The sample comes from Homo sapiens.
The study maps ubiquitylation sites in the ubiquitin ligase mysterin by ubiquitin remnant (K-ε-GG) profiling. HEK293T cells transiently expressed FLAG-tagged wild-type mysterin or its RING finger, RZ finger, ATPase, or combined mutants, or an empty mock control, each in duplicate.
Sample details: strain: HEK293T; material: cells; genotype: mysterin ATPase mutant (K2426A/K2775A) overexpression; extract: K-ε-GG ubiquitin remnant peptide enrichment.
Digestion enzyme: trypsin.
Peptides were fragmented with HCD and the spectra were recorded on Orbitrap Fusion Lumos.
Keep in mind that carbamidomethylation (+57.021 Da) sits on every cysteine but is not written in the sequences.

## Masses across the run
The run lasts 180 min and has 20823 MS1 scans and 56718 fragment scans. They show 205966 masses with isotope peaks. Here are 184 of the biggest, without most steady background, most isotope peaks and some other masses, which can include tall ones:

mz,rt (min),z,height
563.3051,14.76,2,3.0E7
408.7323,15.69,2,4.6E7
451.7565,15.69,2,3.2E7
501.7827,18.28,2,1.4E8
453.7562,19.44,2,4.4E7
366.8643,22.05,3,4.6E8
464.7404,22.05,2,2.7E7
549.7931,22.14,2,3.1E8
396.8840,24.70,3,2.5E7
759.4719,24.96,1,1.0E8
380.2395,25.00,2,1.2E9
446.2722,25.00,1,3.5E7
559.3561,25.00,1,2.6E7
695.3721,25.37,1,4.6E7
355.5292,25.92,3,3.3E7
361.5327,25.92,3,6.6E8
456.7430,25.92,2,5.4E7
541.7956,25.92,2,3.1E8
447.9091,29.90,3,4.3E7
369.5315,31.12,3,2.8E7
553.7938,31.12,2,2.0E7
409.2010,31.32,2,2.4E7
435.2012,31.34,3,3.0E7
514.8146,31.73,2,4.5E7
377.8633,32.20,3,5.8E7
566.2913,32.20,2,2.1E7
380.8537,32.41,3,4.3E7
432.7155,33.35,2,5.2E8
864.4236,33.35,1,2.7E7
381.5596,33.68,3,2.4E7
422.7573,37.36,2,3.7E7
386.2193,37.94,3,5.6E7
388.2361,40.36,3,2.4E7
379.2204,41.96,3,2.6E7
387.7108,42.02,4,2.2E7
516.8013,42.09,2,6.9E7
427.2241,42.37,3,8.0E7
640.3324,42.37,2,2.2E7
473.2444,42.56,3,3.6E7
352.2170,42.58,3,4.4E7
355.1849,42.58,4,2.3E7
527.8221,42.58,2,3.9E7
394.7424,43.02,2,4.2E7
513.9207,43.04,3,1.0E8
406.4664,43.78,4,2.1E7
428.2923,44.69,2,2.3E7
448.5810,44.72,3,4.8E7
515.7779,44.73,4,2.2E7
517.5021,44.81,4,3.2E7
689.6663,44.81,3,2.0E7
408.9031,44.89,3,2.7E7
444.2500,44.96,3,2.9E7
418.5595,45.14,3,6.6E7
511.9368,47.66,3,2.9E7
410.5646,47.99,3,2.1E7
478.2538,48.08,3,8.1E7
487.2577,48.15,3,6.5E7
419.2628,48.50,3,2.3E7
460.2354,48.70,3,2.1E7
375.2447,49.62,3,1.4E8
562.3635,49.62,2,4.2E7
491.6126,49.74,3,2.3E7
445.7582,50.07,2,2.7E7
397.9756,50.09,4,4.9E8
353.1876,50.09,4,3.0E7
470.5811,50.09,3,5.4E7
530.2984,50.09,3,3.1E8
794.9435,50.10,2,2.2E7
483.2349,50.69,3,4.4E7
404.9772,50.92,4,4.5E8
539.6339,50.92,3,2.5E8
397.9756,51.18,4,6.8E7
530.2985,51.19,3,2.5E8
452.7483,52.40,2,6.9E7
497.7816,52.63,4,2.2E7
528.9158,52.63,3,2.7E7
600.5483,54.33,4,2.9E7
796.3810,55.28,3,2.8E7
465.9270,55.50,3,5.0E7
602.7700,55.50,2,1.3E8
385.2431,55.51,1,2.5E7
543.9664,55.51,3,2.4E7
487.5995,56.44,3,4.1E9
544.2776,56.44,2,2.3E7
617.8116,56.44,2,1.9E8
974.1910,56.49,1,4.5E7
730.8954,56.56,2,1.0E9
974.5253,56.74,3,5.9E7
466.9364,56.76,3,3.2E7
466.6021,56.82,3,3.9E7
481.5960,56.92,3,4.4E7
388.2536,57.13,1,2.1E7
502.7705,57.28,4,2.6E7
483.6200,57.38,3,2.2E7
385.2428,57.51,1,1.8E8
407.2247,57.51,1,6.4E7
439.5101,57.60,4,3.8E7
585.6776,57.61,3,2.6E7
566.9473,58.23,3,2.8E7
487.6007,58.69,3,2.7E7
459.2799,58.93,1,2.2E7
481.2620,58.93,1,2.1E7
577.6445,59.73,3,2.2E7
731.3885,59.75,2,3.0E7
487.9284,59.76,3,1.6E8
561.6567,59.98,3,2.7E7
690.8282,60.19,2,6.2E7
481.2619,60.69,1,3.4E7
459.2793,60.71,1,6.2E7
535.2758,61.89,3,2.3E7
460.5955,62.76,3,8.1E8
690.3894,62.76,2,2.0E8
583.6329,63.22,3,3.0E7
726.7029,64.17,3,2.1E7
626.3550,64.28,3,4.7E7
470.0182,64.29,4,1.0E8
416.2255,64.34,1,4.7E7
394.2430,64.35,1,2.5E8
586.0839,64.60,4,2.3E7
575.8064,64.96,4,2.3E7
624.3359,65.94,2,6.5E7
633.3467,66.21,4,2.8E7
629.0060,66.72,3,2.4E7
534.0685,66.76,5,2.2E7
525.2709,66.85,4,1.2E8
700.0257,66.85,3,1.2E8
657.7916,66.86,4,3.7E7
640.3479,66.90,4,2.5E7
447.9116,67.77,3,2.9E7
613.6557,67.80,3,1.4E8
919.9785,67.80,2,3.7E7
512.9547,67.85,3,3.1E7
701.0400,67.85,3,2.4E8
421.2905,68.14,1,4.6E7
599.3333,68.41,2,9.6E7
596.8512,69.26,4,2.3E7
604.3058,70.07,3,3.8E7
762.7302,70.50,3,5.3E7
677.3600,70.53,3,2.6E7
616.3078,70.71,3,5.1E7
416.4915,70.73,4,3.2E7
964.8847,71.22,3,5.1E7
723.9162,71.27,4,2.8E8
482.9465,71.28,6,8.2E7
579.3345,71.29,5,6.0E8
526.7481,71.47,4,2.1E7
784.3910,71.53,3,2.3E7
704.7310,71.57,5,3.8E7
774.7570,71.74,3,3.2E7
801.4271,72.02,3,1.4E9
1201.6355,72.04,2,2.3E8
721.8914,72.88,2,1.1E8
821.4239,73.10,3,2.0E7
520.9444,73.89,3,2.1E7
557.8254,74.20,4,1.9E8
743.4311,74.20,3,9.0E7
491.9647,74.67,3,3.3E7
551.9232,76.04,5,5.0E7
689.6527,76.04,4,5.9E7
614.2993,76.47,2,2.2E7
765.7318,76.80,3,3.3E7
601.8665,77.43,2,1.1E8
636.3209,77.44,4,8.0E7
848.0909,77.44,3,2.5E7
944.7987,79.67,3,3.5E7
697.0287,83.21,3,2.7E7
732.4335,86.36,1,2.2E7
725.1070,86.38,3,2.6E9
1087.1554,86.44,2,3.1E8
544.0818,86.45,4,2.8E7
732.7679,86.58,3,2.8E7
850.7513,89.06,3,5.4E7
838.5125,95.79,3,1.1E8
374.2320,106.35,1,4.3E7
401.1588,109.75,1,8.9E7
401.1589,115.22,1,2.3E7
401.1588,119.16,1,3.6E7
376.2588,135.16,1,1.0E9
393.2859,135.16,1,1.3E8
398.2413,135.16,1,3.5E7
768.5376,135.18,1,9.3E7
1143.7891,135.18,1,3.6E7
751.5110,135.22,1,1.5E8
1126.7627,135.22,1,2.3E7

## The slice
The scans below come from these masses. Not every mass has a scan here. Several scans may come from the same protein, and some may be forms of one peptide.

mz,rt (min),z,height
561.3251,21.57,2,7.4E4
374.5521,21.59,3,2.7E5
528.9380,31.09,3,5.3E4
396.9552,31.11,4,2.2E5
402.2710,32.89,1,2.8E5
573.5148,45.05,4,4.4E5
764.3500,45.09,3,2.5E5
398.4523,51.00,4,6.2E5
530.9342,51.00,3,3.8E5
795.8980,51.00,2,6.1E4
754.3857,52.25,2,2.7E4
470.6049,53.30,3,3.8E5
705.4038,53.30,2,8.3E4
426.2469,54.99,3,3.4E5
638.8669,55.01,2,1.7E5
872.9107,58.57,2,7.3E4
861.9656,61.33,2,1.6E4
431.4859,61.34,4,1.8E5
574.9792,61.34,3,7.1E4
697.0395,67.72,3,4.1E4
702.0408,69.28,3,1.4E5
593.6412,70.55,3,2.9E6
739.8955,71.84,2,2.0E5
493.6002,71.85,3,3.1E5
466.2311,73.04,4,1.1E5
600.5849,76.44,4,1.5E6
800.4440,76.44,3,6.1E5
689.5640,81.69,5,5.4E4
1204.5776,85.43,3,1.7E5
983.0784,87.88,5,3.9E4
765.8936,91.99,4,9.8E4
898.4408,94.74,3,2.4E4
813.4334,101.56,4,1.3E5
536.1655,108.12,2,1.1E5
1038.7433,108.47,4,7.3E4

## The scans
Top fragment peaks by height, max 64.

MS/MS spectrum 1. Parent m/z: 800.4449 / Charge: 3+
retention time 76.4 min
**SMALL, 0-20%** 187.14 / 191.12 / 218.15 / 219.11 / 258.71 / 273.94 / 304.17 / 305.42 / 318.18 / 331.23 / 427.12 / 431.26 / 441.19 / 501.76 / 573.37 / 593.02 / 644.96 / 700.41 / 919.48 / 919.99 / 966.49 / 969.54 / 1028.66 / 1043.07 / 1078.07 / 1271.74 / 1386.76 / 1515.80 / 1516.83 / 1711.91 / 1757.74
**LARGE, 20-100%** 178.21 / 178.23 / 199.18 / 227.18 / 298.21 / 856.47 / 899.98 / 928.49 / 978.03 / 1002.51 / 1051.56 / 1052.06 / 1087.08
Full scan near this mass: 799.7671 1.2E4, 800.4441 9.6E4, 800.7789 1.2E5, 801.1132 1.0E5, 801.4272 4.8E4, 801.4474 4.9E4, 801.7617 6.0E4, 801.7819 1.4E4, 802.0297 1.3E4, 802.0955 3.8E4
Fragment ions: 218.15 (y2), 331.23 (y3), 573.37 (y4), 1271.74 (y10), 1386.76 (y11), 1515.80 (y12), 1711.91 (y14), 856.47 (y14++), 899.98 (y15++), 928.49 (y16++), 978.03 (y17++), 1051.56 (y18++), 1087.08 (y19++), 227.18 (b2), 298.21 (b3), 919.48 (y16-H2O++), 919.99 (y16-NH3++), 1078.07 (y19-H2O++), 199.18 (a2), 219.11 (int AF), 318.18 (int AFV), 431.26 (int IAFV), 1052.06 (y18++ M+1)
Proposed peptides:
* IIAFVGSPVEDNEKDLVK(+114.04)LAK	0.95
Source protein: 26S proteasome non-ATPase regulatory subunit 4 (PSMD4, P55036)

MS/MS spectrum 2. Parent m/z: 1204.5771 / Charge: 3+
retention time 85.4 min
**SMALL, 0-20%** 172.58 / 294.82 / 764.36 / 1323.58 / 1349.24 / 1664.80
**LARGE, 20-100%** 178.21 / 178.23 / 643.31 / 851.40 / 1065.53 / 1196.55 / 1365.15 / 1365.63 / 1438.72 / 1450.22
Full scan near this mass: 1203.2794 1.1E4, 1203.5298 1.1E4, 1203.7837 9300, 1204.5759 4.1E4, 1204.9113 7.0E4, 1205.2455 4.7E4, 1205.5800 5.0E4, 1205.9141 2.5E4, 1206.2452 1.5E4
Fragment ions: 764.36 (y6), 851.40 (y7), 1065.53 (y9), 1196.55 (y10), 1438.72 (y11), 643.31 (b8)
Proposed peptides:
* AAAASAAEAGIATTGTEDSDDALLK(+114.04)MTISQQEFGR	0.60
Source protein: 26S proteasome non-ATPase regulatory subunit 4 (PSMD4, P55036), if the peptide is right

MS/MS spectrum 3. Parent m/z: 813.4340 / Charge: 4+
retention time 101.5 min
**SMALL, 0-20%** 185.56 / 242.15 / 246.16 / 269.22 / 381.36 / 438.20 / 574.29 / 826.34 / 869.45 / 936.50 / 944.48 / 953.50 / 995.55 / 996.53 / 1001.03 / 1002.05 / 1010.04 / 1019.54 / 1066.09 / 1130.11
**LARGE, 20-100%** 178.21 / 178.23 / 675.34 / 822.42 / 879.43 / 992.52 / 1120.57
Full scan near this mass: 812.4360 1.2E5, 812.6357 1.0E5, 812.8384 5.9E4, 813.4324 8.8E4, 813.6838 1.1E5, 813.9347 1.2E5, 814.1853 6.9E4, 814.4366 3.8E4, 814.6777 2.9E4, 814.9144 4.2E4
Fragment ions: 246.16 (y2), 574.29 (y5), 675.34 (y6), 822.42 (y7), 879.43 (y8), 992.52 (y9), 1120.57 (y10), 242.15 (b2), 1066.09 (b17++), 1130.11 (b18++), 936.50 (y17-H2O++), 1019.54 (b7-NH3), 944.48 (b15-NH3++), 1001.03 (b16-NH3++)
Proposed peptides:
* QLFK(+114.04)ELYIDPSKVDNLLQLGFTAQEAR	0.45
* QLFKELYIDPSK(+114.04)VDNLLQLGFTAQEAR	0.45
Positional isomers that this scan does not fully resolve.
Source protein: NEDD8 ultimate buster 1 (NUB1, Q9Y5A7)

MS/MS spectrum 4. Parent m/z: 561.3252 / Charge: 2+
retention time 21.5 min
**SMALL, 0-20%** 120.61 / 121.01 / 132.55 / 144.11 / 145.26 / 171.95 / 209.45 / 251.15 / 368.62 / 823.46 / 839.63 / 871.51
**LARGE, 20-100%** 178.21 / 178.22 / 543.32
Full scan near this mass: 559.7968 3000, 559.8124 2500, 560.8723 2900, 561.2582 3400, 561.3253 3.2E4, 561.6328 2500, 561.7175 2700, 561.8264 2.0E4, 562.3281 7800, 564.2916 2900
Fragment ions: 543.32 (y4), 871.51 (y7), 251.15 (b2)
Proposed peptides:
* LHTVQPK(+114.04)GK	0.85
Source protein: 26S proteasome non-ATPase regulatory subunit 4 (PSMD4, P55036) (or a close relative)

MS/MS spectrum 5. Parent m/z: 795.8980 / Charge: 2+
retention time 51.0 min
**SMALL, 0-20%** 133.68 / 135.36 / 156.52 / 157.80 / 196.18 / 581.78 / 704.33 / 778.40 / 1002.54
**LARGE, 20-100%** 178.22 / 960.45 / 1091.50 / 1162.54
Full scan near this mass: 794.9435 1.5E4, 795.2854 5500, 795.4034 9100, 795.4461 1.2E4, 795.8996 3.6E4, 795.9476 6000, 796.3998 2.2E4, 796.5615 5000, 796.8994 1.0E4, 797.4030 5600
Fragment ions: 960.45 (y7), 1091.50 (y8), 1162.54 (y9), 581.78 (y9++)
Proposed peptides:
* ALMLAMGYHEK(+114.04)GR	0.90
Source protein: NEDD8 ultimate buster 1 (NUB1, Q9Y5A7)

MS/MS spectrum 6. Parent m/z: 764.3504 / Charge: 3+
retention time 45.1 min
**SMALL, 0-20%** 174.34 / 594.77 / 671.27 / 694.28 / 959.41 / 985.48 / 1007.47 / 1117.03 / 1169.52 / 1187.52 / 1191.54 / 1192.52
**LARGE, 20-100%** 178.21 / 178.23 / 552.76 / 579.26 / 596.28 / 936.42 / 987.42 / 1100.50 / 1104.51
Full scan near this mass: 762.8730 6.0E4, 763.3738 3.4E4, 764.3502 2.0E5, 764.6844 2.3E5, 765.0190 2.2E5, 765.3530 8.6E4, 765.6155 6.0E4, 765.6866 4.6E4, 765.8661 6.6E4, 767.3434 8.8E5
Fragment ions: 579.26 (y5), 694.28 (y6), 936.42 (y7), 1007.47 (y8), 1104.51 (y9), 552.76 (y9++), 1191.54 (y10), 596.28 (y10++), 671.27 (b6), 987.42 (b10), 1100.50 (b11), 1187.52 (b12), 1169.52 (b12-H2O)
Proposed peptides:
* SDPYHATSGALSPAK(+114.04)DCGSQK	0.90
Source protein: Gap junction alpha-1 protein (GJA1, P17302)

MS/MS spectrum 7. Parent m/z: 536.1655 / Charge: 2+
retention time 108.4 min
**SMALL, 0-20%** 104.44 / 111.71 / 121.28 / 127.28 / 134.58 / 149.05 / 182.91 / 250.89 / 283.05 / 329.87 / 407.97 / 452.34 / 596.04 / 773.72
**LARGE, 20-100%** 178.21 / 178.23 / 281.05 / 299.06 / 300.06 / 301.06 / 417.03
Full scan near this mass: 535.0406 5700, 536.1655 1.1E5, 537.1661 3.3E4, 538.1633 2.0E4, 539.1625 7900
Fragment ions: nothing assigned
Proposed peptides: none found

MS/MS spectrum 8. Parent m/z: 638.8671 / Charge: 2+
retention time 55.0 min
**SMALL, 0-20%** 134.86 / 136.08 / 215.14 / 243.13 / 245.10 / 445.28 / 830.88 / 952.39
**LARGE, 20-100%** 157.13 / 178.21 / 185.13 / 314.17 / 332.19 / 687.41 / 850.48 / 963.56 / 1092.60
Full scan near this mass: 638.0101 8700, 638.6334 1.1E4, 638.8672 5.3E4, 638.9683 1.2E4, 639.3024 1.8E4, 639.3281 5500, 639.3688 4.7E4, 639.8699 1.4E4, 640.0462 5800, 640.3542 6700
Fragment ions: 332.19 (y3), 445.28 (y4), 687.41 (y5), 850.48 (y6), 963.56 (y7), 1092.60 (y8), 185.13 (b2), 314.17 (b3), 157.13 (a2), 215.14 (int LE-CO), 243.13 (int LE), 136.08 (imm Y)
Proposed peptides:
* ALELYK(+114.04)INAK	0.98
Source protein: Ubiquitin-protein ligase E3A (UBE3A, Q05086)

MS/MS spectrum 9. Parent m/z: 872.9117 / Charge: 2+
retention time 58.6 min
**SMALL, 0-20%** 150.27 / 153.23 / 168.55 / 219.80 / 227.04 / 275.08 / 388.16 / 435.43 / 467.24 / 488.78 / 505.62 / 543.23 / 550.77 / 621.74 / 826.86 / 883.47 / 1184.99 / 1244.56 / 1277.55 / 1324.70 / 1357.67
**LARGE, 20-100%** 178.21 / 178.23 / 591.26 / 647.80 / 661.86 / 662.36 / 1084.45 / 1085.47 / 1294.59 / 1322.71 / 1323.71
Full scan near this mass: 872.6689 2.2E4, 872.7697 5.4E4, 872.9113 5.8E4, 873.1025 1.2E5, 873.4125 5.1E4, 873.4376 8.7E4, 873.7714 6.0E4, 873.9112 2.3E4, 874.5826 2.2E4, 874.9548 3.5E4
Fragment ions: 1244.56 (y9), 1357.67 (y10), 275.08 (b2), 388.16 (b3)
Proposed peptides:
* CNLLAEKQYGFCK(+114.04)	0.60
* CNLLAEK(+114.04)QYGFCK	0.30
Positional isomers that this scan does not fully resolve.
Source protein: Alpha-2-HS-glycoprotein (AHSG, P12763, Bos taurus), a common contaminant

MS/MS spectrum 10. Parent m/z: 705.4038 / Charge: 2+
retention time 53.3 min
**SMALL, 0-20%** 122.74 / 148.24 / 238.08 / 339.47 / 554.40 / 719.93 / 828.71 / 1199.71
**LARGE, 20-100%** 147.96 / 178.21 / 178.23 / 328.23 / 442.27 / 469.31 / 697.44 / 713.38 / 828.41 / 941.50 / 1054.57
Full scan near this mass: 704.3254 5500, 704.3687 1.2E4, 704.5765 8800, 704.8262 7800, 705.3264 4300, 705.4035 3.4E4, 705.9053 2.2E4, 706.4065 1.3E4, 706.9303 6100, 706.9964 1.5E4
Fragment ions: 442.27 (y4), 713.38 (y7), 828.41 (y8), 941.50 (y9), 1054.57 (y10), 469.31 (b3), 697.44 (b5), 328.23 (a2)
Proposed peptides:
* K(+114.04)LLLDPSSPPTK	0.90
Source protein: Ragulator complex protein LAMTOR1 (LAMTOR1, Q6IAA8)

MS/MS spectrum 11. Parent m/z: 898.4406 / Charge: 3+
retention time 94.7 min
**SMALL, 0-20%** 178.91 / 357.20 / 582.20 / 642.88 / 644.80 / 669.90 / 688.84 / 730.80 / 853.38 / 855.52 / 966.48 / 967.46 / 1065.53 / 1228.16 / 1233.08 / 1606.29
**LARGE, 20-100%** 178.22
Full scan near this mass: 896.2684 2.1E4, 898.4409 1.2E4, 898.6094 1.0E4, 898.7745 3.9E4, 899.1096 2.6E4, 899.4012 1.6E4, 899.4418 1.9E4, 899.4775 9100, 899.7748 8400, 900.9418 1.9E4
Fragment ions: 853.38 (y7), 966.48 (y8), 1065.53 (y9)
Proposed peptides:
* MMETFQQLITYK(+114.04)VISNEFNSR	0.60
Source protein: Ubiquitin-protein ligase E3A (UBE3A, Q05086), if the peptide is right

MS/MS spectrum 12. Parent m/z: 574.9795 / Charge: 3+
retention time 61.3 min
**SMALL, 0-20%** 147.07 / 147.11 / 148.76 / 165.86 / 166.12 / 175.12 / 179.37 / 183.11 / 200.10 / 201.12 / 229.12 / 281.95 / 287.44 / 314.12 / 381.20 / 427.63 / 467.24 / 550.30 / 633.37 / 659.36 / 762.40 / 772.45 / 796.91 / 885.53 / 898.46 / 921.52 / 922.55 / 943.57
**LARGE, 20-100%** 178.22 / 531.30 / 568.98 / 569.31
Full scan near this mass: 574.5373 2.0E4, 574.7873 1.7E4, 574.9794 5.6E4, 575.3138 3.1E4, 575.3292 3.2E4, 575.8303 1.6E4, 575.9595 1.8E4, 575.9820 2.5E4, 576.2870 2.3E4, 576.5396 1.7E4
Fragment ions: 175.12 (y1), 531.30 (y4), 659.36 (y5), 772.45 (y6), 885.53 (y7), 200.10 (b2), 314.12 (b3-NH3), 467.24 (b7-H2O++), 568.98 (prec-H2O+++), 569.31 (prec-NH3+++)
Proposed peptides:
* QAMQK(+114.04)HLLQGWLR	0.99
Source protein: Condensin complex subunit 3 (NCAPG, Q9BPX3)

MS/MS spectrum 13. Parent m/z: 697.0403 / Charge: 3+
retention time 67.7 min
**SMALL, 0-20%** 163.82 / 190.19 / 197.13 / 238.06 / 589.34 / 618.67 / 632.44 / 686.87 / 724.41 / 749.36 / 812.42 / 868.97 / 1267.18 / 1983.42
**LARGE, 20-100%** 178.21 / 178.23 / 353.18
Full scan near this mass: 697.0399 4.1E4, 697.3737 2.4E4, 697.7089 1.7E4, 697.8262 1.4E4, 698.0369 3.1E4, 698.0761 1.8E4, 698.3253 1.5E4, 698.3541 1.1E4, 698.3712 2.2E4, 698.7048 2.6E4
Fragment ions: 724.41 (y7), 812.42 (y14++), 868.97 (y15++), 353.18 (b3), 197.13 (a2)
Proposed peptides:
* (-17.03)-QLQLGK(+114.04)TLEEQGVAHNVK	0.60
Source protein: NEDD8 ultimate buster 1 (NUB1, Q9Y5A7), if the peptide is right

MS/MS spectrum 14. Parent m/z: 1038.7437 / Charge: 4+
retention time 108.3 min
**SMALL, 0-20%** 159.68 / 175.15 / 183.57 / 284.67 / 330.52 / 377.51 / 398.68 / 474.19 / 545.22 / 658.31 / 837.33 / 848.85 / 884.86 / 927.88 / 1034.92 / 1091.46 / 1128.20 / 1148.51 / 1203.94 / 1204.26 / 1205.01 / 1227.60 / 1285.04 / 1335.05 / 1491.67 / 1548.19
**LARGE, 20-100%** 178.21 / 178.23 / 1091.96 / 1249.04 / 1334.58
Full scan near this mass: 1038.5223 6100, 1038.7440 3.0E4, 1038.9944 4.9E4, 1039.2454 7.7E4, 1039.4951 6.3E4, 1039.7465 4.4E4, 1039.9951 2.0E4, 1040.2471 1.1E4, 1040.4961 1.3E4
Fragment ions: 848.85 (y14++), 927.88 (y16++), 1034.92 (y18++), 1091.46 (y19++), 1205.01 (y21++), 1334.58 (y24++), 474.19 (b4), 545.22 (b5), 658.31 (b6), 1091.96 (y19++ M+1)
Proposed peptides:
* TDEQALLSSILAK(+114.04)TASNIIDVSAADSQGMEQHEYMDR	0.90
Source protein: Ragulator complex protein LAMTOR1 (LAMTOR1, Q6IAA8)

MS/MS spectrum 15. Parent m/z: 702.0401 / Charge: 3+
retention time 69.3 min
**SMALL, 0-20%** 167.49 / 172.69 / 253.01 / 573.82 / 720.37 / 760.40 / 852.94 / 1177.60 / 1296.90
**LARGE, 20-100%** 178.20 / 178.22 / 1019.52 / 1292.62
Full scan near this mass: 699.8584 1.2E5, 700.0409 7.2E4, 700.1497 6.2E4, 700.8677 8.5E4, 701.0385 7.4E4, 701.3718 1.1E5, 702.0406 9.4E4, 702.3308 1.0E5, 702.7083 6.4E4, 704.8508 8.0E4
Fragment ions: 720.37 (y7), 1019.52 (y9), 1177.60 (y11), 1292.62 (y12), 852.94 (y16++)
Proposed peptides:
* ATVQSVLLDSAGK(+114.04)ACGVSVK	0.90
Source protein: All-trans-retinol 13,14-reductase (RETSAT, Q6NUM9)

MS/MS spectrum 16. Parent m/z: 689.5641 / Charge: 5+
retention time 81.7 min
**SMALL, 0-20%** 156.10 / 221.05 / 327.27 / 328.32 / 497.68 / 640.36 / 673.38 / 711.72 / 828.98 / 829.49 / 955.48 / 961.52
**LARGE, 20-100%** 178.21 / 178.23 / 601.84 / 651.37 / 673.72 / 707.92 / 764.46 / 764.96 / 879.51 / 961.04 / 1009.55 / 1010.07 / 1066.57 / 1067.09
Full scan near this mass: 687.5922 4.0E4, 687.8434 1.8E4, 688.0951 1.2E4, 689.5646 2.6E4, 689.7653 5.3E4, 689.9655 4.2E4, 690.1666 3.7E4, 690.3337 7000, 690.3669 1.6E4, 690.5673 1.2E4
Fragment ions: 601.84 (y9++), 651.37 (y10++), 707.92 (y11++), 764.46 (y12++), 828.98 (y13++), 879.51 (y14++), 961.04 (y15++), 1009.55 (y16++), 673.38 (y16+++), 1066.57 (y17++), 640.36 (b6), 955.48 (b9), 673.72 (y16+++ M+1), 764.96 (y12++ M+1), 829.49 (y13++ M+1)
Proposed peptides:
* SPLQTIGEEQTQNPYTELLVLK(+114.04)AHHDIVR	0.90
Source protein: WD repeat-containing protein 41 (WDR41, Q9HAD4)

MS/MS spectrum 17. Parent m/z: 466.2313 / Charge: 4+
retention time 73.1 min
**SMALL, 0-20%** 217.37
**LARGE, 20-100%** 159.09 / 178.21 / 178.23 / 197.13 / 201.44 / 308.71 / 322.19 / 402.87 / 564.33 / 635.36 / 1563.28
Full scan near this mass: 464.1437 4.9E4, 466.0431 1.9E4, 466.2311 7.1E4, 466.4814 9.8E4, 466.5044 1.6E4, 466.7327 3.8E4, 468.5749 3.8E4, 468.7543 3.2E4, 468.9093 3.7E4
Fragment ions: 322.19 (y2), 564.33 (y3), 635.36 (y4), 159.09 (imm W)
Proposed peptides:
* QLLDHMDSWTAK(+114.04)FR	0.60
Source protein: Transmembrane protein 209 (TMEM209, Q96SK2), if the peptide is right

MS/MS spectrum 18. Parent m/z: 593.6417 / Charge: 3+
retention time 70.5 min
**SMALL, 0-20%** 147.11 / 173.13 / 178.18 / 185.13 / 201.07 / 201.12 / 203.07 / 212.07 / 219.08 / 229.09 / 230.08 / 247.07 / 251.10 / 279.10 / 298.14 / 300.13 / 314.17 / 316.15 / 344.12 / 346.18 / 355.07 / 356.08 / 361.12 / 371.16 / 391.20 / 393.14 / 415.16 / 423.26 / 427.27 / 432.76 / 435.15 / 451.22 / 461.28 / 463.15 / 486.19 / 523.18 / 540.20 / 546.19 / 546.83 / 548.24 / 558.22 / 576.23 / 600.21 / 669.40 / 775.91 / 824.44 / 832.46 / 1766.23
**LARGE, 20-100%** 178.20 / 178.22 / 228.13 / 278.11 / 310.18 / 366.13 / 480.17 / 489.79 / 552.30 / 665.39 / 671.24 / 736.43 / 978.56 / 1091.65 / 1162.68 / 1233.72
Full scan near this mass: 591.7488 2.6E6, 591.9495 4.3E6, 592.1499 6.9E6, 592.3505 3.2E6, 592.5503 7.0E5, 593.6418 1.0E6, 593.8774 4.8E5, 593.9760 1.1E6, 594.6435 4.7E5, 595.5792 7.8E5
Fragment ions: 147.11 (y1), 310.18 (y2), 423.26 (y3), 552.30 (y4), 665.39 (y5), 736.43 (y6), 978.56 (y7), 489.79 (y7++), 1091.65 (y8), 1162.68 (y9), 1233.72 (y10), 824.44 (y14++), 247.07 (b2), 361.12 (b3), 546.19 (b5), 600.21 (b6-NH3), 671.24 (b7-NH3), 219.08 (a2), 185.13 (int AI), 229.09 (int NN), 230.08 (int DN), 300.13 (int NNA), 344.12 (int DNN), 415.16 (int DNNA), 427.27 (int AIK(+114.04))
Proposed peptides:
* MDNNAAAIK(+114.04)ALELYK	0.99
Source protein: Ubiquitin-protein ligase E3A (UBE3A, Q05086)

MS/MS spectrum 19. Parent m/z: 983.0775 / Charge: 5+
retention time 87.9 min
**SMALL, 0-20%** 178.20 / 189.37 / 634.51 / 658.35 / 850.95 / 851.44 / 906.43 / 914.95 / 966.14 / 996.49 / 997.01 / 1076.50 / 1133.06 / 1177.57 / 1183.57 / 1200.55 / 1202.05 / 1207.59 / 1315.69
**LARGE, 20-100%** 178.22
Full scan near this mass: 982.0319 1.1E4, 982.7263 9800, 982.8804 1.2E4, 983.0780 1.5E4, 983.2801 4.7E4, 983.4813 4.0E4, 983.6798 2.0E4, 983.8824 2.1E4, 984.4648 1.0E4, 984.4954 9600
Fragment ions: 1315.69 (y10), 658.35 (y10++), 850.95 (y14++), 996.49 (y16++), 1133.06 (y18++), 1076.50 (b9), 1177.57 (b10), 1200.55 (b20++)
Proposed peptides:
* TFTSQHFVQTPNK(+114.04)PDVTNENVFCIYQSAINPPHYELIYQR picked at isotope +1	0.35
* TFTSQHFVQTPNK(+114.04)PDVTNEN(+0.98)VFCIYQSAINPPHYELIYQR	0.05
* TFTSQHFVQTPN(+0.98)K(+114.04)PDVTNENVFCIYQSAINPPHYELIYQR	0.05
* TFTSQHFVQTPNK(+114.04)PDVTN(+0.98)ENVFCIYQSAINPPHYELIYQR	0.05
The extra dalton could be deamidation or an isotope peak.
Source protein: Transmembrane protein 209 (TMEM209, Q96SK2), if the peptide is right

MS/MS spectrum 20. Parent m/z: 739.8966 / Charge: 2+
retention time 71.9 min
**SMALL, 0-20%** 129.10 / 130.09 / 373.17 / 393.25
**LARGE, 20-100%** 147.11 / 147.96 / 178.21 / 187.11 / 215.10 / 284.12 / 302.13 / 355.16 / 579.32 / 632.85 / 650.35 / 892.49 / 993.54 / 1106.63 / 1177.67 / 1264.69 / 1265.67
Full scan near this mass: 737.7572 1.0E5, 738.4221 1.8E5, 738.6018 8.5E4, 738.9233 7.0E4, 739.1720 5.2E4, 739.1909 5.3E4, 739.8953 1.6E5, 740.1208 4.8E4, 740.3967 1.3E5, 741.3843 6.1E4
Fragment ions: 147.11 (y1), 393.25 (y3), 579.32 (y5), 650.35 (y6), 892.49 (y7), 993.54 (y8), 1106.63 (y9), 1177.67 (y10), 1264.69 (y11), 632.85 (y11++), 215.10 (b2), 302.13 (b3), 373.17 (b4), 129.10 (y1-H2O), 130.09 (y1-NH3), 284.12 (b3-H2O), 355.16 (b4-H2O), 187.11 (a2)
Proposed peptides:
* DVSALTK(+114.04)AADFVK	0.99
Source protein: RNA-binding protein PNO1 (PNO1, Q9NRX1)

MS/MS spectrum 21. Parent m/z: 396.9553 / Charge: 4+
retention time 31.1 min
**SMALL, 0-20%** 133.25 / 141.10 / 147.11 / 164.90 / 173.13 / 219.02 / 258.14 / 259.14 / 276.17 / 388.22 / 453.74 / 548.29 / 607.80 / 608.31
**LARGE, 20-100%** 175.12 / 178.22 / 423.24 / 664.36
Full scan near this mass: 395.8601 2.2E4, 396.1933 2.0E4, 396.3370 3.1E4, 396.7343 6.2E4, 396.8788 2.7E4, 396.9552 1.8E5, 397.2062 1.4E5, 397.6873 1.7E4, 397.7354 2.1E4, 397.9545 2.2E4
Fragment ions: 175.12 (y1), 276.17 (y2), 423.24 (y3), 607.80 (y10++), 664.36 (b4), 259.14 (y2-NH3), 608.31 (y10++ M+1)
Proposed peptides:
* K(+114.04)QHRPSNAEFTR	0.90
Source protein: Protein SLX4IP (SLX4IP, Q5VYV7)

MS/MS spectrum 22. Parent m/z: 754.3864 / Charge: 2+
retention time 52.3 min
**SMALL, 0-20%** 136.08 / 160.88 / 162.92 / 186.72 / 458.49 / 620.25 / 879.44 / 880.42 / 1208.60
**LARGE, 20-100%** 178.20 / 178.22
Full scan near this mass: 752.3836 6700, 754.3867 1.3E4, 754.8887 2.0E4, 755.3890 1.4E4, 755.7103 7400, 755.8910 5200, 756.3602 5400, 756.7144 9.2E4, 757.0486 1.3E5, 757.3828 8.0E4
Fragment ions: 879.44 (y7), 1208.60 (y9), 136.08 (imm Y)
Proposed peptides:
* LWSK(+114.04)YNADQIR	0.60
Source protein: Ubiquitin-protein ligase E3A (UBE3A, Q05086), if the peptide is right

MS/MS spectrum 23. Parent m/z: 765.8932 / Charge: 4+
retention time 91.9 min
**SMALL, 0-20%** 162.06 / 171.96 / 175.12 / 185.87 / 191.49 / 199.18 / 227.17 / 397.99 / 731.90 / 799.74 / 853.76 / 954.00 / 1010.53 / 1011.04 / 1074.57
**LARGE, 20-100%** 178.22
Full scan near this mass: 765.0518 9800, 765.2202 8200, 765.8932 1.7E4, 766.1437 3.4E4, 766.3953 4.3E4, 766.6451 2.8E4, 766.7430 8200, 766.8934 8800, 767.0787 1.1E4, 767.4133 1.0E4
Fragment ions: 175.12 (y1), 731.90 (y11++), 954.00 (y15++), 1010.53 (y16++), 1074.57 (y17++), 853.76 (y21+++), 227.17 (b2), 199.18 (a2)
Proposed peptides:
* LLGSMPENAQIDDDVFDK(+114.04)INKAMLIR	0.45
* LLGSMPENAQIDDDVFDKINK(+114.04)AMLIR	0.45
Positional isomers that this scan does not fully resolve.
Source protein: Condensin complex subunit 3 (NCAPG, Q9BPX3)

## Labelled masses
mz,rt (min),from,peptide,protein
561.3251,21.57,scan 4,LHTVQPK(+114.04)GK,PSMD4 (or a close relative)
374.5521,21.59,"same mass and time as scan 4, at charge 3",LHTVQPK(+114.04)GK,PSMD4 (or a close relative)
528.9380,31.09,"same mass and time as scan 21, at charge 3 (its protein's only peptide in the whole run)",K(+114.04)QHRPSNAEFTR,SLX4IP (rests on one peptide)
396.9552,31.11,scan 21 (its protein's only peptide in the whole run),K(+114.04)QHRPSNAEFTR,SLX4IP (rests on one peptide)
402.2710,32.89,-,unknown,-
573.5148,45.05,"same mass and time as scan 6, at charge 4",SDPYHATSGALSPAK(+114.04)DCGSQK,GJA1
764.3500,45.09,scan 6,SDPYHATSGALSPAK(+114.04)DCGSQK,GJA1
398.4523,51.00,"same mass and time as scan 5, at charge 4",ALMLAMGYHEK(+114.04)GR,NUB1
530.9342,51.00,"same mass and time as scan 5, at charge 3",ALMLAMGYHEK(+114.04)GR,NUB1
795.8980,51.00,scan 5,ALMLAMGYHEK(+114.04)GR,NUB1
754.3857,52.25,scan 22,LWSK(+114.04)YNADQIR (uncertain),"UBE3A, if the peptide is right"
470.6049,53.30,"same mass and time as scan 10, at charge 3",K(+114.04)LLLDPSSPPTK,LAMTOR1
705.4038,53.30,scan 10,K(+114.04)LLLDPSSPPTK,LAMTOR1
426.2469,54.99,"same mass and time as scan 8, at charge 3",ALELYK(+114.04)INAK,UBE3A
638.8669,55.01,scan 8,ALELYK(+114.04)INAK,UBE3A
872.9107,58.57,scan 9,CNLLAEKQYGFCK(+114.04) (site uncertain),"AHSG of Bos taurus, a contaminant"
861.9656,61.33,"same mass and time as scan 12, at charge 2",QAMQK(+114.04)HLLQGWLR,NCAPG
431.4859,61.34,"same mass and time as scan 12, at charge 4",QAMQK(+114.04)HLLQGWLR,NCAPG
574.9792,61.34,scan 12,QAMQK(+114.04)HLLQGWLR,NCAPG
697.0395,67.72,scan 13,(-17.03)-QLQLGK(+114.04)TLEEQGVAHNVK (uncertain),"NUB1, if the peptide is right"
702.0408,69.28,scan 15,ATVQSVLLDSAGK(+114.04)ACGVSVK,RETSAT
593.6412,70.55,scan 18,MDNNAAAIK(+114.04)ALELYK,UBE3A
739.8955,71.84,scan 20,DVSALTK(+114.04)AADFVK,PNO1
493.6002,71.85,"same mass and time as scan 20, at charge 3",DVSALTK(+114.04)AADFVK,PNO1
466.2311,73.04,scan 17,QLLDHMDSWTAK(+114.04)FR (uncertain),"TMEM209, if the peptide is right"
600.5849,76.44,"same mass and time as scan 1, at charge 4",IIAFVGSPVEDNEKDLVK(+114.04)LAK,PSMD4
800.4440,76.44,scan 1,IIAFVGSPVEDNEKDLVK(+114.04)LAK,PSMD4
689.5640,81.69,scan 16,SPLQTIGEEQTQNPYTELLVLK(+114.04)AHHDIVR,WDR41
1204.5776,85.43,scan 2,AAAASAAEAGIATTGTEDSDDALLK(+114.04)MTISQQEFGR (uncertain),"PSMD4, if the peptide is right"
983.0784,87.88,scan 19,TFTSQHFVQTPNK(+114.04)PDVTNENVFCIYQSAINPPHYELIYQR picked at isotope +1 (only a guess),"TMEM209, if the peptide is right"
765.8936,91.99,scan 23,LLGSMPENAQIDDDVFDK(+114.04)INKAMLIR (site uncertain),NCAPG
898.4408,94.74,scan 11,MMETFQQLITYK(+114.04)VISNEFNSR (uncertain),"UBE3A, if the peptide is right"
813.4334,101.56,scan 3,QLFK(+114.04)ELYIDPSKVDNLLQLGFTAQEAR (site uncertain),NUB1
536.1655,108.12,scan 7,unknown,-
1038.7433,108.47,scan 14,TDEQALLSSILAK(+114.04)TASNIIDVSAADSQGMEQHEYMDR,LAMTOR1

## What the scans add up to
- Scans 1 and 4: 2 peptides of 26S proteasome non-ATPase regulatory subunit 4 (PSMD4, P55036). These scans cover residues 75-83 and 109-129 of its 377 residues. 1 of the peptides could also come from a close relative. Scan 2 may belong here too.
- Scans 3 and 5: 2 peptides of NEDD8 ultimate buster 1 (NUB1, Q9Y5A7). These scans cover residues 232-244 and 368-394 of its 615 residues. Scan 13 may belong here too.
- Scans 8 and 18: 2 peptides of Ubiquitin-protein ligase E3A (UBE3A, Q05086). These scans cover residues 63-81 of its 875 residues. Scans 11 and 22 may belong here too.
- Scans 10 and 14: 2 peptides of Ragulator complex protein LAMTOR1 (LAMTOR1, Q6IAA8). These scans cover residues 20-31 and 48-84 of its 161 residues.
- Scans 12 and 23: 2 peptides of Condensin complex subunit 3 (NCAPG, Q9BPX3). These scans cover residues 125-150 and 263-275 of its 1015 residues.